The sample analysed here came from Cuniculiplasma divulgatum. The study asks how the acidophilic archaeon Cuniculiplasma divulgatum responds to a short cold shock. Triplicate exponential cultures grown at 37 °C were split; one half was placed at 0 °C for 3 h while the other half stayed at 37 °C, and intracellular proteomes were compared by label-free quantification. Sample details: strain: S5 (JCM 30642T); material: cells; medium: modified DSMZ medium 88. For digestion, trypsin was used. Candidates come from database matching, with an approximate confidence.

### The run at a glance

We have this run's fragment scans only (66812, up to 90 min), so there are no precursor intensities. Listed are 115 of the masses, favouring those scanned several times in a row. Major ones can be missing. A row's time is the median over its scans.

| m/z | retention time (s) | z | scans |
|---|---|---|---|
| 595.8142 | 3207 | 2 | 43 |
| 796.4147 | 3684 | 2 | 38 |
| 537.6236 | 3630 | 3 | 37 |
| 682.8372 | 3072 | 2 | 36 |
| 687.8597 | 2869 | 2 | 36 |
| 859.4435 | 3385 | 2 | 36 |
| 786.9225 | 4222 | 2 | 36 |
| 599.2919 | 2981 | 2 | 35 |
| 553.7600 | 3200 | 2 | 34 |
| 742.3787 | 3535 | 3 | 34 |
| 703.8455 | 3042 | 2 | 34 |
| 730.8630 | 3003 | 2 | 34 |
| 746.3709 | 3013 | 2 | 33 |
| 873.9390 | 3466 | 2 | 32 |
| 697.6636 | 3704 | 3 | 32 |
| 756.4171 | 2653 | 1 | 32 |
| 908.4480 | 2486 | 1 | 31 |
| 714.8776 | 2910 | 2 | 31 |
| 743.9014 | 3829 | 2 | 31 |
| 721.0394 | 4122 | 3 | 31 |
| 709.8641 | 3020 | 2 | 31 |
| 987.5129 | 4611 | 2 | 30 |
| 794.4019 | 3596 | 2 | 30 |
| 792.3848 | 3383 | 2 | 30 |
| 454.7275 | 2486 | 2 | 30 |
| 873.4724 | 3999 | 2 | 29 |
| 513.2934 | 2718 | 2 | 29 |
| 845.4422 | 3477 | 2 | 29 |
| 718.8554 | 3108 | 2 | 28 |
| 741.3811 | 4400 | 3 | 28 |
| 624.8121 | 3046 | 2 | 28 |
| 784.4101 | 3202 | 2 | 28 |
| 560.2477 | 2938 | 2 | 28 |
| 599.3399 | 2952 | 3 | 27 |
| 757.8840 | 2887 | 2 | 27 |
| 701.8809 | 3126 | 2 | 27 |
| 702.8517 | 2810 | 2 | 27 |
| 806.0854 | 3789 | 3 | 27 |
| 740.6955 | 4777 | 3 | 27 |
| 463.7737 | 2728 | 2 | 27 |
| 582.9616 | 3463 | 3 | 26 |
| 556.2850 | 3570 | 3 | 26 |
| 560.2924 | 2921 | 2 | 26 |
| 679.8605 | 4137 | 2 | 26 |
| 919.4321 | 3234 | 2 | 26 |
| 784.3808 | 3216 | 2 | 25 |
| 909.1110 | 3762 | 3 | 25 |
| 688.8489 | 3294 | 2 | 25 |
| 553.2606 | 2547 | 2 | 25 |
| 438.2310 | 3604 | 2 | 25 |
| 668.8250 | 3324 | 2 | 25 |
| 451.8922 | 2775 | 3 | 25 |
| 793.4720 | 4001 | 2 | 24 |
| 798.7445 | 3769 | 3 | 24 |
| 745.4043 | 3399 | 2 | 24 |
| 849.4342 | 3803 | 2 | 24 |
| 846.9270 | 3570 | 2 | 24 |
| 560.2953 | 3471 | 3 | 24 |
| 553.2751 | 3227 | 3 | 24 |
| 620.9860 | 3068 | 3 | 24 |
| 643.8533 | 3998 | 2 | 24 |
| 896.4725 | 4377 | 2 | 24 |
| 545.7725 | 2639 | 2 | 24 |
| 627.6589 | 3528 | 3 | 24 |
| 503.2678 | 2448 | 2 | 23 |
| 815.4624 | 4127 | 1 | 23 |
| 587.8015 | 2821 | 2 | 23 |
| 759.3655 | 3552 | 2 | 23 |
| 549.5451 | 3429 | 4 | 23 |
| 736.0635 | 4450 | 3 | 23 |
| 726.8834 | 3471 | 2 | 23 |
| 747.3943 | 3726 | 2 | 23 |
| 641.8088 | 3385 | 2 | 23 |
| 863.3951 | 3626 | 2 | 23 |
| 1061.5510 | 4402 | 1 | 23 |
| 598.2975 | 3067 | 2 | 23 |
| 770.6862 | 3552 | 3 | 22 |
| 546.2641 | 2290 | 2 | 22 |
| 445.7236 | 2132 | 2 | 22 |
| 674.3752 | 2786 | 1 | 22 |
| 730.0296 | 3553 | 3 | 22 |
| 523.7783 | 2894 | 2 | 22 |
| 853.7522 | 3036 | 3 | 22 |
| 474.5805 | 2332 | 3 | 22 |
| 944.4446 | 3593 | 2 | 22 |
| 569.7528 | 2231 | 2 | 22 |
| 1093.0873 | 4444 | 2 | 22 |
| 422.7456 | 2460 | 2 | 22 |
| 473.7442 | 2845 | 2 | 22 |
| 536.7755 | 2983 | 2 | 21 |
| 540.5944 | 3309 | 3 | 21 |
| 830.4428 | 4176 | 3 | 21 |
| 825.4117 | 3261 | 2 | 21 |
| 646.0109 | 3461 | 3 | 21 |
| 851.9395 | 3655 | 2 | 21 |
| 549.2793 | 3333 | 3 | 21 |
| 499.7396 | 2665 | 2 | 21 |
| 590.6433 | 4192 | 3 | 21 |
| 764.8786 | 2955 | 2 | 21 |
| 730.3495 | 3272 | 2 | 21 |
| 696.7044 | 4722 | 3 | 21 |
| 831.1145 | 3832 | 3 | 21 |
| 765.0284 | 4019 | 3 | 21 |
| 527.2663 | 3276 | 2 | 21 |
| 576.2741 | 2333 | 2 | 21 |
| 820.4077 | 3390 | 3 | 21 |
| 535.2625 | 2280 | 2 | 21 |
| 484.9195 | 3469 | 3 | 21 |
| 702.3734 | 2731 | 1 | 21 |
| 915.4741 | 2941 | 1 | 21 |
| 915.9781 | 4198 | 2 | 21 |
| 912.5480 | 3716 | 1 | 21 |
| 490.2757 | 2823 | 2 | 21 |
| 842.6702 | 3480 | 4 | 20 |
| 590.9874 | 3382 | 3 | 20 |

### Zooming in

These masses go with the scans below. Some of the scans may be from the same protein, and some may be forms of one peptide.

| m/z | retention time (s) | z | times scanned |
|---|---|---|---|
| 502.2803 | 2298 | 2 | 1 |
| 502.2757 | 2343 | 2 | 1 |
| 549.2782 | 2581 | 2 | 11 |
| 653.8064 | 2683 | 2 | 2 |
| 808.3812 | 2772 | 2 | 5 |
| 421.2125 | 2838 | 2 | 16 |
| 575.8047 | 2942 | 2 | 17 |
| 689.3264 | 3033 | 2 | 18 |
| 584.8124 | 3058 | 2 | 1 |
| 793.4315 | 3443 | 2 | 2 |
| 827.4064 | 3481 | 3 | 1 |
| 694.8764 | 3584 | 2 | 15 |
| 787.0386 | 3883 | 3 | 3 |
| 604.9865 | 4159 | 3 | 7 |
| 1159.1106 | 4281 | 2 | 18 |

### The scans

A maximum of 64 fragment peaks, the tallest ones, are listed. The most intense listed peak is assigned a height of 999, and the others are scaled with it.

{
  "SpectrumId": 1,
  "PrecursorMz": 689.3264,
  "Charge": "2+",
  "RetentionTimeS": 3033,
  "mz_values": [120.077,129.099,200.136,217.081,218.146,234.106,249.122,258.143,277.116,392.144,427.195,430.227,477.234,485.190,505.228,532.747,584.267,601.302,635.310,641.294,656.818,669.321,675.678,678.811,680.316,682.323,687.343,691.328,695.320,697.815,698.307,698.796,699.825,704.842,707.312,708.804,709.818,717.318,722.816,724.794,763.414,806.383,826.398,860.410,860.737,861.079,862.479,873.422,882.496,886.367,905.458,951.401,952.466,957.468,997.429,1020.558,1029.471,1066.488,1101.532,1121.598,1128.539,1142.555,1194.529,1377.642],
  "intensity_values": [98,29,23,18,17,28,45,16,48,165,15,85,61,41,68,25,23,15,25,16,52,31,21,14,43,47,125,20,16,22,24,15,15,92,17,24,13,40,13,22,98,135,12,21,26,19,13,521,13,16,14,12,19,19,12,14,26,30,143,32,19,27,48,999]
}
ID: FEDIPEEEIEK, probability 0.90
Fragment assignments: a2 (249.122), y2-H2O (258.143), b2 (277.116), b3 (392.144), a4 (477.234), PEEE internal (485.190), b4 (505.228), b5-H2O (584.267), prec-H2O^2 (680.316), y7 (873.422), y9 (1101.532), prec (1377.642)

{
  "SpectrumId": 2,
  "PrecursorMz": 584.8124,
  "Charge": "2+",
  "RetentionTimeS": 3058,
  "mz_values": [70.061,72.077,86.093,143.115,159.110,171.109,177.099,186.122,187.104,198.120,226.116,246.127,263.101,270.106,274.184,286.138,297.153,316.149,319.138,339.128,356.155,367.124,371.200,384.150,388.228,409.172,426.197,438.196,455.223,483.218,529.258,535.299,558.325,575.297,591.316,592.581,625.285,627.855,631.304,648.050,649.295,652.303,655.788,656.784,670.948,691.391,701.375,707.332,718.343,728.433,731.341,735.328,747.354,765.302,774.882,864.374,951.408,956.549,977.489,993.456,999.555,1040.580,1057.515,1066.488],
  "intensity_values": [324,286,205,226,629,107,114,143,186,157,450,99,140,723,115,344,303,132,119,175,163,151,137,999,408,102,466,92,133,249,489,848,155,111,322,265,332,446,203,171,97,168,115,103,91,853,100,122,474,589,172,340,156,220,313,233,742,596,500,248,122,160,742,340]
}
ID: none found

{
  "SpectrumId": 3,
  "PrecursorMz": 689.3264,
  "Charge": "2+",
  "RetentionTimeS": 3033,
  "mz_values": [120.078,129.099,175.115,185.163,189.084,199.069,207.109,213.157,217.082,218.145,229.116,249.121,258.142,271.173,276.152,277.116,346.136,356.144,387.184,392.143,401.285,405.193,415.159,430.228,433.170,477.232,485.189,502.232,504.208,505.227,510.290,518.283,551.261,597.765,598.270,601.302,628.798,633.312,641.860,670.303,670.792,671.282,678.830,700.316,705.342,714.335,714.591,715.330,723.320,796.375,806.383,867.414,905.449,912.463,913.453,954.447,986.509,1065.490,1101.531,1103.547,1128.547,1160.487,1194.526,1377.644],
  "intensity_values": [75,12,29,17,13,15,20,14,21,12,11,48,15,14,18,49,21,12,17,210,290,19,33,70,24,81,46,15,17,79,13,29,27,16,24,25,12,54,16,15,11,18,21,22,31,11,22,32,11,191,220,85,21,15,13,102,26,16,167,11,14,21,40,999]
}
The same precursor as scan 1 and at about the same time. The peaks in common include that scan's b2, b3, b4 and y9.
ID: FEDIPEEEIEK, probability 0.98
Fragment assignments: a2 (249.121), y2-H2O (258.142), y2 (276.152), b2 (277.116), b3 (392.143), a4 (477.232), b4 (505.227), y4 (518.283), y9^2 (551.261), y8 (986.509), y9 (1101.531), prec (1377.644)

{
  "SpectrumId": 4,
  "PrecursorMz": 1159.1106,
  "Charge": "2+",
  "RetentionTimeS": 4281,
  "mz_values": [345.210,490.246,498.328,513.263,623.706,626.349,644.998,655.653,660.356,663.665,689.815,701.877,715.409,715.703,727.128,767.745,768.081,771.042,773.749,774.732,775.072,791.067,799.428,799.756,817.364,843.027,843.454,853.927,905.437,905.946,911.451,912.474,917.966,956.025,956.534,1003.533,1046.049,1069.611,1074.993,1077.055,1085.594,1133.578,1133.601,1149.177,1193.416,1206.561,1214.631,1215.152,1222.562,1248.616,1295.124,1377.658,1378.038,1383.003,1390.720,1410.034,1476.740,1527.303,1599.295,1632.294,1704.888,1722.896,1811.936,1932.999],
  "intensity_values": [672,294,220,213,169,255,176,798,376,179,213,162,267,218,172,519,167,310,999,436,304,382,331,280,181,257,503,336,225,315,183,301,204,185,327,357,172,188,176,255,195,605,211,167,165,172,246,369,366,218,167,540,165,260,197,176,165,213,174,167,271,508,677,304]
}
ID: IATIVLTEVEDPTQFGIVEDK, probability 0.90
Fragment assignments: y4 (490.246), b5 (498.328), y6 (660.356), b10 (1069.611), y10 (1133.578), y11 (1248.616), y12 (1377.658), y13 (1476.740)

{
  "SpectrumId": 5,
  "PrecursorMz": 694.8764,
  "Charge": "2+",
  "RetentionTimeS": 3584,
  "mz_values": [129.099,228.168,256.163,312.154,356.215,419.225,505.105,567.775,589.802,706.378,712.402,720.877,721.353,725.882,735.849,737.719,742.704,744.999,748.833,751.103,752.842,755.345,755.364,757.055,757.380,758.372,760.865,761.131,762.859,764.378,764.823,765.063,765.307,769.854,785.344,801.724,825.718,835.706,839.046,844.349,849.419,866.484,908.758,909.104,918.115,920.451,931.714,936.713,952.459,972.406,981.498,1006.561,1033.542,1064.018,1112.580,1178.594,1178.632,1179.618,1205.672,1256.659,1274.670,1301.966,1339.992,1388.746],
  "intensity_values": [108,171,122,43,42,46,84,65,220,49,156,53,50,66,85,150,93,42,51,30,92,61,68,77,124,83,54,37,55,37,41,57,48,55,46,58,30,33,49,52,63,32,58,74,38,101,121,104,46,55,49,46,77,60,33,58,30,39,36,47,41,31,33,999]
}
ID: ELILANQLMSEK, probability 0.90
Fragment assignments: b3 (356.215), y7 (849.419), y8 (920.451), y9 (1033.542), prec (1388.746)

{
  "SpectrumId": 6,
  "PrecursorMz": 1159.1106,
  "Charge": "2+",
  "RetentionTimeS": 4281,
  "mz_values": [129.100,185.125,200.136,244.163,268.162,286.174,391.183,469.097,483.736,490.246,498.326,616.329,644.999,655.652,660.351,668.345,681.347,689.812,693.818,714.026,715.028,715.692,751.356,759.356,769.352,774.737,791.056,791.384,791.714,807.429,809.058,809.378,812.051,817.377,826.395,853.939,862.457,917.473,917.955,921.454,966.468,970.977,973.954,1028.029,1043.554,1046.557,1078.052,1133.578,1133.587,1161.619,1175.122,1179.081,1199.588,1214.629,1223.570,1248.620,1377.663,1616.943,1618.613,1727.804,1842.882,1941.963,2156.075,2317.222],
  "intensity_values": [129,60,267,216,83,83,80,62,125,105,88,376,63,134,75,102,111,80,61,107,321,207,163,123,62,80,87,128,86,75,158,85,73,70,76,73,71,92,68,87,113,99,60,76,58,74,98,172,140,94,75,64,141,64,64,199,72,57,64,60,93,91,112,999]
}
The same precursor as scan 4 and at about the same time. Recurring here: that scan's b5, y4, y6, y10, y11 and y12.
ID: IATIVLTEVEDPTQFGIVEDK, probability 0.90
Fragment assignments: b2 (185.125), b3-H2O (268.162), b3 (286.174), y3 (391.183), y4 (490.246), b5 (498.326), y6 (660.351), y7 (807.429), y8-H2O (917.473), y10 (1133.587), y11 (1248.620), y12 (1377.663), prec (2317.222)

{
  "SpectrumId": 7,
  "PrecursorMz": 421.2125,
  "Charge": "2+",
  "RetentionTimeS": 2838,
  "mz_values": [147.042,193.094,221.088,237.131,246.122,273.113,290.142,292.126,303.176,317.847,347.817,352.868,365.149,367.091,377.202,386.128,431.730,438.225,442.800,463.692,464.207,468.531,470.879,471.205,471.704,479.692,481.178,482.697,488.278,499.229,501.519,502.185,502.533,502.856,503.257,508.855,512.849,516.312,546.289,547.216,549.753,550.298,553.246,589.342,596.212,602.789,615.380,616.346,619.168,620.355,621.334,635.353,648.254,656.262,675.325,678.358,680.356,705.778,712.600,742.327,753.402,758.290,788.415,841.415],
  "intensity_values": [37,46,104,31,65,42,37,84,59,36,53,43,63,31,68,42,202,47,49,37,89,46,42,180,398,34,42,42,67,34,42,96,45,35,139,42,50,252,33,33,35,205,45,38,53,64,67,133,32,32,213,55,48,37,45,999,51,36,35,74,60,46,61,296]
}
ID: YGALFDR, probability 0.95
Fragment assignments: a2 (193.094), y2 (290.142), b3 (292.126), y4 (550.298), y5 (621.334), y6 (678.358), prec (841.415)

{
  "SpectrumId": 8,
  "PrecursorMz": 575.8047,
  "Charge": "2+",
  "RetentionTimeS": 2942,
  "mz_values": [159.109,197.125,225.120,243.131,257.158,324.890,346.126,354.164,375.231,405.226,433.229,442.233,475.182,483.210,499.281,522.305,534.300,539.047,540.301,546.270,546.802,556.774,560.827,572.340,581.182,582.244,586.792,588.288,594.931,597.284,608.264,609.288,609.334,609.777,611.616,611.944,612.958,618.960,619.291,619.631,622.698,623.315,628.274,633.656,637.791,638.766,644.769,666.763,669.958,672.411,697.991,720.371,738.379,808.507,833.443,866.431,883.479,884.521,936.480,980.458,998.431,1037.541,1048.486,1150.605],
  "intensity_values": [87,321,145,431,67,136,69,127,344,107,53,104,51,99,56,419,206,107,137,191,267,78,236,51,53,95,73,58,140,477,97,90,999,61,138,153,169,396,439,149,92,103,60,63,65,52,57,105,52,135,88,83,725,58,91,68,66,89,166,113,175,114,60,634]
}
ID: no peptide assigned

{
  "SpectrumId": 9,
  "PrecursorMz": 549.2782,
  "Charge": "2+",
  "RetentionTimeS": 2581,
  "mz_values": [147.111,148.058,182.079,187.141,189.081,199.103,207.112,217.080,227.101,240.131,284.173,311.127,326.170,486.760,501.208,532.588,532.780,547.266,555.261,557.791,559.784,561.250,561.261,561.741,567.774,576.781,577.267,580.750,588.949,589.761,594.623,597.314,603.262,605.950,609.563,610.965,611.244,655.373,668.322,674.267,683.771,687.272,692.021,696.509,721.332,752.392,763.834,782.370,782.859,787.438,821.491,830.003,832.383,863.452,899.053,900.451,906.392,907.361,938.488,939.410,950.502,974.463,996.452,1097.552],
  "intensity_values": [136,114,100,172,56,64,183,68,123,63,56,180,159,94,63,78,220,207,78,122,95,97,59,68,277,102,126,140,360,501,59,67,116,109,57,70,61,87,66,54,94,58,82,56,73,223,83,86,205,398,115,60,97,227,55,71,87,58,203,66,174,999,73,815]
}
ID: AYVKPEVYE, probability 0.90
Fragment assignments: y1 (148.058), a2 (207.112), y2 (311.127), b7 (787.438), y7 (863.452), b8 (950.502), prec (1097.552)

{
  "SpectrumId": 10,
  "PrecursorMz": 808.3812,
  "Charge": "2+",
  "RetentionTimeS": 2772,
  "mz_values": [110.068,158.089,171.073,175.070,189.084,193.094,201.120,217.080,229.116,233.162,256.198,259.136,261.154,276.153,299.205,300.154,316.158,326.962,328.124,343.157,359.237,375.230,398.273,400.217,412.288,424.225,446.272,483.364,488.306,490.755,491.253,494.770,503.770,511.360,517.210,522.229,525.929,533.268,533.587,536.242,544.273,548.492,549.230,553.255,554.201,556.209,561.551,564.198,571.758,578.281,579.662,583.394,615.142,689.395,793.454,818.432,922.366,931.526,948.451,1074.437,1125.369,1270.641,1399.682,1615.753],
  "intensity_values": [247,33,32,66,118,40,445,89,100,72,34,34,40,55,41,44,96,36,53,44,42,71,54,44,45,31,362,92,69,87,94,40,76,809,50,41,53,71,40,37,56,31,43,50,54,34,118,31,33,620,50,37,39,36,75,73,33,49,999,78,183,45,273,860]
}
ID: SEESDHIENSISIR, probability 0.90
Fragment assignments: a2 (189.084), b2 (217.080), y3 (375.230), b10-NH3^2 (556.209), y6 (689.395), y7 (818.432), y8 (931.526), y11 (1270.641), y12 (1399.682), prec (1615.753)

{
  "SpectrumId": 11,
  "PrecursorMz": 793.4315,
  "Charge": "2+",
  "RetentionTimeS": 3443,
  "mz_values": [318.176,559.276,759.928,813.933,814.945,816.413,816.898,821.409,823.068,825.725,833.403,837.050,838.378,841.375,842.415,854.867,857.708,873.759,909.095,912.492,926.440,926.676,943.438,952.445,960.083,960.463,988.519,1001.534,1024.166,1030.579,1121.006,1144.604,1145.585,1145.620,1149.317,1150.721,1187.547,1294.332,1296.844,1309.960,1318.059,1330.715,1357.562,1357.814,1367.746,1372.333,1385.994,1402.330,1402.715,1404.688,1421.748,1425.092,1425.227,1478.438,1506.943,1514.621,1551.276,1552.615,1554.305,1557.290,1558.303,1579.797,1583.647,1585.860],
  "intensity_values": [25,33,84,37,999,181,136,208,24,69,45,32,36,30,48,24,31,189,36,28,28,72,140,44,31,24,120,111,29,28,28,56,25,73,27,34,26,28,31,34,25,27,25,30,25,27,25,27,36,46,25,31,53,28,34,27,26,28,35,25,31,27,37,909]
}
ID: AAISVNDAGLKPVMVT, probability 0.70
Fragment assignments: b10 (912.492), y10 (1030.579), y11 (1144.604), y13 (1330.715), b14 (1367.746)

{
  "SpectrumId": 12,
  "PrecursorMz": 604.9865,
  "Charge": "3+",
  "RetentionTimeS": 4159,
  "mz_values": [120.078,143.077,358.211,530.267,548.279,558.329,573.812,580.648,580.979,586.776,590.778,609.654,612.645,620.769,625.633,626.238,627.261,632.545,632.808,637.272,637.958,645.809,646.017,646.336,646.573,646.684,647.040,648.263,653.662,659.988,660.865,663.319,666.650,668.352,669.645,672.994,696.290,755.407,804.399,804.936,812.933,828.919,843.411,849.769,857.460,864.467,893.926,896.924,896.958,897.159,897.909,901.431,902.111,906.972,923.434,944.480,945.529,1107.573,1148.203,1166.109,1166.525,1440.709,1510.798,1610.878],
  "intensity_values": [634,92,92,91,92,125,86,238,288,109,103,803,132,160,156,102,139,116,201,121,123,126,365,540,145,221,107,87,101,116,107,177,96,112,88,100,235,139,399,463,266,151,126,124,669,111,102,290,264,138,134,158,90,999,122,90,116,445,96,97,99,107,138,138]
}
ID: SFAQAGIEDIIVTTGYK, probability 0.60
Fragment assignments: y12-NH3^2 (646.336), y6 (668.352), b8 (804.399), prec^2 (906.972)

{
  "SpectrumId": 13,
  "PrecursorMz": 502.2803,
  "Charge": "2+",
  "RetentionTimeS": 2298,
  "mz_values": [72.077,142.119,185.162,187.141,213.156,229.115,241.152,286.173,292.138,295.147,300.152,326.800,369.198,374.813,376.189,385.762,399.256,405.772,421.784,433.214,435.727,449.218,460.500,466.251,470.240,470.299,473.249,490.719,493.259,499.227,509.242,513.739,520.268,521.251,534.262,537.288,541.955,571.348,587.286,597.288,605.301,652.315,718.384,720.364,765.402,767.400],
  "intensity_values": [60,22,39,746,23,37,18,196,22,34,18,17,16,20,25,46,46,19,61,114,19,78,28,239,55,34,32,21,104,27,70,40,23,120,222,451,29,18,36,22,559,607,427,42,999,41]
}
ID: SVVIATGGSGR, probability 0.99
Fragment assignments: b3 (286.173), y4 (376.189), b4 (399.256), y5 (433.214), b5 (470.299), y6 (534.262), b6 (571.348), y7-H2O (587.286), y7 (605.301), y8 (718.384)

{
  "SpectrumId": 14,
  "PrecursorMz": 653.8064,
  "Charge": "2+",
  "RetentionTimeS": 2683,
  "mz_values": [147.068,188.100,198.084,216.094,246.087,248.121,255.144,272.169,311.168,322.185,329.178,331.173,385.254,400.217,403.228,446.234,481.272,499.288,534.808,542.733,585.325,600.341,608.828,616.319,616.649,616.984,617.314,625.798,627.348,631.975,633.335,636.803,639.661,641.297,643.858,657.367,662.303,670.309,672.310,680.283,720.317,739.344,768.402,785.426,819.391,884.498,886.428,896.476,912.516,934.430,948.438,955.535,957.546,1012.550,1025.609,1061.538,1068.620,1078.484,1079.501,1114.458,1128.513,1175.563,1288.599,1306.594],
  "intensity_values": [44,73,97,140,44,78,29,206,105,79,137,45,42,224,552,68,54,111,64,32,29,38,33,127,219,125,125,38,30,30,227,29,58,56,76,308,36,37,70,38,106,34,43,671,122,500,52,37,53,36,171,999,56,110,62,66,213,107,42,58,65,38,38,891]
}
ID: MGGIEVDAETER, probability 0.50
Fragment assignments: b3 (246.087), y6 (720.317), y7 (819.391), y8 (948.438), y9 (1061.538), b11-H2O (1114.458), y11 (1175.563)

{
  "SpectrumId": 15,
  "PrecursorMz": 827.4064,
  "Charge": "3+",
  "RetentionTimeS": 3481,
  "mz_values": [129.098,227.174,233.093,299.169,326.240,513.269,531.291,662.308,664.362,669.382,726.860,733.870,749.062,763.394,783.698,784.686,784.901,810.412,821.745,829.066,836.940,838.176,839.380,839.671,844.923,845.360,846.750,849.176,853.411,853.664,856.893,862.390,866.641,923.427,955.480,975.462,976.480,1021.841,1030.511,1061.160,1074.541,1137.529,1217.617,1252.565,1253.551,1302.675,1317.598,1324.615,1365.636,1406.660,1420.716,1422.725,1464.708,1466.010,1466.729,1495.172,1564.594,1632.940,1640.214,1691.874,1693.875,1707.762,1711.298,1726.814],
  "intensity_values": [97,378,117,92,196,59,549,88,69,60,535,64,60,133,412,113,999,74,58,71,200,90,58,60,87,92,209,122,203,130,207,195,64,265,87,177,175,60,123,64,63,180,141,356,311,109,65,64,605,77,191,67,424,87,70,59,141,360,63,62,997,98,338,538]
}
ID: NALIENSTVYDNAVIAENC[Carbamidomethyl]NVR selected as M+1, probability 0.55
Fragment assignments: b3 (299.169), y5 (662.308), y7-NH3 (845.360), y7 (862.390), y8 (975.462), y9 (1074.541), b12-NH3 (1317.598)

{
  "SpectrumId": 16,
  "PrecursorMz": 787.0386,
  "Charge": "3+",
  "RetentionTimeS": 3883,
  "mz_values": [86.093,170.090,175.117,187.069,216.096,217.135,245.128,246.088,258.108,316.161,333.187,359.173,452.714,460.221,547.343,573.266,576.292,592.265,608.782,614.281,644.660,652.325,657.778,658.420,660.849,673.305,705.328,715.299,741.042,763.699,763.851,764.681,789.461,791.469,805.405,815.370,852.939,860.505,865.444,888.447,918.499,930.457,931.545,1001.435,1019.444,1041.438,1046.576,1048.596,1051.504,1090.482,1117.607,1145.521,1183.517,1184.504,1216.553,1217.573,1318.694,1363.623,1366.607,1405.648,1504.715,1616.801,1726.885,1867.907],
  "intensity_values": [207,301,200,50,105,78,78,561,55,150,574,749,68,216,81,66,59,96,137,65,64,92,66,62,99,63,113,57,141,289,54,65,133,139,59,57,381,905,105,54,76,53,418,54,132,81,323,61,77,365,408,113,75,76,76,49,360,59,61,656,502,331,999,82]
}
ID: unknown

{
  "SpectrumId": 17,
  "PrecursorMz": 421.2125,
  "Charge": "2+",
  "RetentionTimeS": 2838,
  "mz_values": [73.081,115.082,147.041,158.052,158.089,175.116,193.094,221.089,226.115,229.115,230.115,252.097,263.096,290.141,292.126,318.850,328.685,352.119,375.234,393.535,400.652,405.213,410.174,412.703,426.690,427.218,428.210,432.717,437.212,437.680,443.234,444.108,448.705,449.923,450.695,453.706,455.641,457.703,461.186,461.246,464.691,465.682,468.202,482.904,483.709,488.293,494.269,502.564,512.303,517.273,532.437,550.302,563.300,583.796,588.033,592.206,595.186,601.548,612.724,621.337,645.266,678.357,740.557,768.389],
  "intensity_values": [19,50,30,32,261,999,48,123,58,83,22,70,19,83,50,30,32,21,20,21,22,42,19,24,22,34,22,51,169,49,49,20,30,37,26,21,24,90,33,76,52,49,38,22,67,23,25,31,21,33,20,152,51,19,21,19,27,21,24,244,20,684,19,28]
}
Same precursor as scan 7 and at about the same time. Recurring here: scan 7's b3, y2, y4, y5 and y6.
ID: YGALFDR, probability 0.99
Fragment assignments: y1-NH3 (158.089), y1 (175.116), a2 (193.094), b2 (221.089), y2 (290.141), b3 (292.126), b4 (405.213), prec-NH3^2 (412.703), y3 (437.212), y4 (550.302), y5 (621.337), y6 (678.357)

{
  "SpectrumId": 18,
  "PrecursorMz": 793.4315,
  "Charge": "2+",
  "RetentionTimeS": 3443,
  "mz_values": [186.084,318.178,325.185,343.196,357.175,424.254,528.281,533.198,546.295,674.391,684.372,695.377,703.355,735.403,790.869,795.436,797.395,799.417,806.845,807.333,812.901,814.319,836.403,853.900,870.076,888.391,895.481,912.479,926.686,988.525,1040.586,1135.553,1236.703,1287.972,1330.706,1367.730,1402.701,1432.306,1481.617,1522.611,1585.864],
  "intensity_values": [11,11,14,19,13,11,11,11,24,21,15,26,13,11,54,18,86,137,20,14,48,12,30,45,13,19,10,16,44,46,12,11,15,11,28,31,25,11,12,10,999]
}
ID: AAISVNDAGLKPVMVT, probability 0.90
Fragment assignments: b4-H2O (325.185), b4 (343.196), b5-H2O (424.254), y5-H2O (528.281), y5 (546.295), y6 (674.391), b14^2 (684.372), b10 (912.479), b11 (1040.586), b13 (1236.703), y13 (1330.706), b14 (1367.730), prec (1585.864)

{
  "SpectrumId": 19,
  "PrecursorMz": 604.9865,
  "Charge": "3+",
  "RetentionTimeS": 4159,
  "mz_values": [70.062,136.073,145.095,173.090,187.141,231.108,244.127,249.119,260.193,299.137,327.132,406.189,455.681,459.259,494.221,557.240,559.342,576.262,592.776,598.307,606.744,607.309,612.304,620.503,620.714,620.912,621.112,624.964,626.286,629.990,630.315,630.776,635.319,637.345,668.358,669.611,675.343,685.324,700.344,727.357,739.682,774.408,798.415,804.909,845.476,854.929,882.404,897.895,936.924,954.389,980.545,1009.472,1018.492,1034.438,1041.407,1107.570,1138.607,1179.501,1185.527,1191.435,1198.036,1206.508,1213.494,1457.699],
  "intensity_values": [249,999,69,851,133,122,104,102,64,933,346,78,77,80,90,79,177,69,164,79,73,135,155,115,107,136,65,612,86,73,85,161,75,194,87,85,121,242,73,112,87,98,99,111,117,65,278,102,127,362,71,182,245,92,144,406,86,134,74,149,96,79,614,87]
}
ID: SFAQAGIEDIIVTTGYK, probability 0.60
Fragment assignments: Imm-Y (136.073), y6 (668.358), b7 (675.343), y16-NH3^2 (854.929), y10 (1138.607)

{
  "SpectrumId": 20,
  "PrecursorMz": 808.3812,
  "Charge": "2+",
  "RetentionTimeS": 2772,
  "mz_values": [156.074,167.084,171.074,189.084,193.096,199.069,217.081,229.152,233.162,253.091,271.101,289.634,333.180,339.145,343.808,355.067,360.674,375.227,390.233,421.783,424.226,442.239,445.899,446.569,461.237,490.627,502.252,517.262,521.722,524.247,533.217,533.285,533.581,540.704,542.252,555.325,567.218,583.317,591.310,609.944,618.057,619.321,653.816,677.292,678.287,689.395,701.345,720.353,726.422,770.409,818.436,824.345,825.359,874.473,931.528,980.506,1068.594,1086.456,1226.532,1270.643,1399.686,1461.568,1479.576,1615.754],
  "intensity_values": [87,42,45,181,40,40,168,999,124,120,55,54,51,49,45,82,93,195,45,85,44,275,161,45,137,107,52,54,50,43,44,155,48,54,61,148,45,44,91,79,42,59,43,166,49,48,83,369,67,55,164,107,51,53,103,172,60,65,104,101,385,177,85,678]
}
Same precursor as scan 10 and at about the same time. Shared peaks include that scan's b2, y6, y7, y8, y11 and y12.
ID: SEESDHIENSISIR, probability 0.90
Fragment assignments: a2 (189.084), b2-H2O (199.069), b2 (217.081), y6 (689.395), y7 (818.436), y8 (931.528), y9 (1068.594), y11 (1270.643), y12 (1399.686), prec (1615.754)

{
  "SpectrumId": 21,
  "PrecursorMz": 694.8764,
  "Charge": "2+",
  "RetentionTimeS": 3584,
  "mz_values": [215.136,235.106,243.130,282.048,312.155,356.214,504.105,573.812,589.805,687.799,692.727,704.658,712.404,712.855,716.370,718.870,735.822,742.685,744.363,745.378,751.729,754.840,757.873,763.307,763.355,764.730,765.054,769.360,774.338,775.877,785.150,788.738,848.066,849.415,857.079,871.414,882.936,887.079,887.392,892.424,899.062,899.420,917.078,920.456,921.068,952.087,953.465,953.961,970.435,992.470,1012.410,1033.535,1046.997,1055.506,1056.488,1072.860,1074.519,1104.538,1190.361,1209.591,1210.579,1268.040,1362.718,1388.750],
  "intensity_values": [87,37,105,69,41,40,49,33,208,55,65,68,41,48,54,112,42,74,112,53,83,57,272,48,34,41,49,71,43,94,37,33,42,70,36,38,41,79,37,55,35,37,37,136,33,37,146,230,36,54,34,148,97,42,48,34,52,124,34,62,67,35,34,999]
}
Same precursor as scan 5 and at about the same time. Shared peaks include that scan's b3, y7, y8 and y9.
ID: ELILANQLMSEK, probability 0.90
Fragment assignments: a2 (215.136), b2 (243.130), b3 (356.214), y10^2 (573.812), y7 (849.415), y8 (920.456), y9 (1033.535), prec (1388.750)

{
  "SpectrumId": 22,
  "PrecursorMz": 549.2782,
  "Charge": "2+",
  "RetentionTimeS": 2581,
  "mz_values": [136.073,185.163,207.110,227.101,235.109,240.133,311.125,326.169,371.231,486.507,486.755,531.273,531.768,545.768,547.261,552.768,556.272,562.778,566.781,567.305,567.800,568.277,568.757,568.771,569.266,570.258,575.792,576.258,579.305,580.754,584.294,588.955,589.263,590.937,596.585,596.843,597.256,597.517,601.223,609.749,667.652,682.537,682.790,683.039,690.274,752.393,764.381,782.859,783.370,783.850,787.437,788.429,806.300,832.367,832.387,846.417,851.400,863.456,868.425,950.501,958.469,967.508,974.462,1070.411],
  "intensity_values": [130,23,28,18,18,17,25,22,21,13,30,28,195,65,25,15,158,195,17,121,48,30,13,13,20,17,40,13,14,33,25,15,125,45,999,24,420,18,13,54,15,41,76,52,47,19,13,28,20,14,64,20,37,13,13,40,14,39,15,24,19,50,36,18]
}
The same precursor as scan 9 and at about the same time. Shared peaks include that scan's b7, b8, y2 and y7.
ID: AYVKPEVYE, probability 0.90
Fragment assignments: b2 (235.109), y2 (311.125), y6 (764.381), b7 (787.437), y7 (863.456), b8 (950.501)

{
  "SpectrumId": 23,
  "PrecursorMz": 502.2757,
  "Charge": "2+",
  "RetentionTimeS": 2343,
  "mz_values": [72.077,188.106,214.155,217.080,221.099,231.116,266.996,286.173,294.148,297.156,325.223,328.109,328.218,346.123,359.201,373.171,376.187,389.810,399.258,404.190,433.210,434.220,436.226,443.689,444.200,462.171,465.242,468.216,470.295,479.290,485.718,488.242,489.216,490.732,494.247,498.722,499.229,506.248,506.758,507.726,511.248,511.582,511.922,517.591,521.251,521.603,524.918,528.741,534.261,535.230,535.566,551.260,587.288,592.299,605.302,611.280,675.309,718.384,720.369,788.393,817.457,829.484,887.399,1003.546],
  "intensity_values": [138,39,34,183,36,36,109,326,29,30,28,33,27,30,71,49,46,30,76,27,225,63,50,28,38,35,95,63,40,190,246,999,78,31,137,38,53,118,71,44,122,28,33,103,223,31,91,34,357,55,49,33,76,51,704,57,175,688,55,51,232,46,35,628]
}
The same precursor as scan 13. Shared peaks include that scan's b3, b4, b5, y4, y5, y6, y7 and y8.
ID: SVVIATGGSGR, probability 0.90
Fragment assignments: b3 (286.173), y7-H2O^2 (294.148), y4 (376.187), b4 (399.258), y5 (433.210), b5 (470.295), y6 (534.261), y7-H2O (587.288), y7 (605.302), y8 (718.384), y9 (817.457), prec (1003.546)

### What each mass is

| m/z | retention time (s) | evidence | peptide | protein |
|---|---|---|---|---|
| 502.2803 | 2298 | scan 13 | SVVIATGGSGR | Succinate dehydrogenase/fumarate reductase subunit A (A0A1R4A5U9) |
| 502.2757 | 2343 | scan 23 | SVVIATGGSGR | Succinate dehydrogenase/fumarate reductase subunit A (A0A1R4A5U9) |
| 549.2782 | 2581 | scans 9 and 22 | AYVKPEVYE | Succinate dehydrogenase/fumarate reductase subunit A (A0A1R4A5U9) |
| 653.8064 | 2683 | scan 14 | MGGIEVDAETER (uncertain) | Succinate dehydrogenase/fumarate reductase subunit A (A0A1R4A5U9), if the peptide is right |
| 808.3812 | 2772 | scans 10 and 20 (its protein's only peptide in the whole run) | SEESDHIENSISIR | Predicted RNA-binding protein with KH domains (A0A1N5VU31) (rests on one peptide) |
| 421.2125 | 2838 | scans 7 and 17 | YGALFDR | Succinate dehydrogenase/fumarate reductase subunit A (A0A1R4A5U9) |
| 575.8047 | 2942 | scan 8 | no label | - |
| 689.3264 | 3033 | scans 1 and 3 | FEDIPEEEIEK | Succinate dehydrogenase/fumarate reductase subunit A (A0A1R4A5U9) |
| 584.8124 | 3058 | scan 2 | no label | - |
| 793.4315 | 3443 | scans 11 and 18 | AAISVNDAGLKPVMVT | Succinate dehydrogenase/fumarate reductase subunit A (A0A1R4A5U9) |
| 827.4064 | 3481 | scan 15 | NALIENSTVYDNAVIAENC[Carbamidomethyl]NVR selected as M+1 (uncertain) | Mannose-1-phosphate guanyltransferase (A0A1N5WS32), if the peptide is right |
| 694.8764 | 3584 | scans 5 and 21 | ELILANQLMSEK | Mannose-1-phosphate guanyltransferase (A0A1N5WS32) |
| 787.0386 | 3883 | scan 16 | no label | - |
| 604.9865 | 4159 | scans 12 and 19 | SFAQAGIEDIIVTTGYK (uncertain) | Mannose-1-phosphate guanyltransferase (A0A1N5WS32), if the peptide is right |
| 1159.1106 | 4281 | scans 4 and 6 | IATIVLTEVEDPTQFGIVEDK | Mannose-1-phosphate guanyltransferase (A0A1N5WS32) |

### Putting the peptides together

- Scans 1, 3, 7, 9, 13, 17, 18, 22 and 23: 5 peptides of Succinate dehydrogenase/fumarate reductase subunit A (CPM_0458, A0A1R4A5U9). These scans cover residues 24-39, 105-111, 192-202, 414-424 and 565-573 of its 573 residues. Scans 11 and 14 may belong here too.
- Scans 4, 5, 6 and 21: 2 peptides of Mannose-1-phosphate guanyltransferase (CSP5_1968, A0A1N5WS32). These scans cover residues 128-148 and 224-235 of its 362 residues. Scans 12, 15 and 19 may belong here too.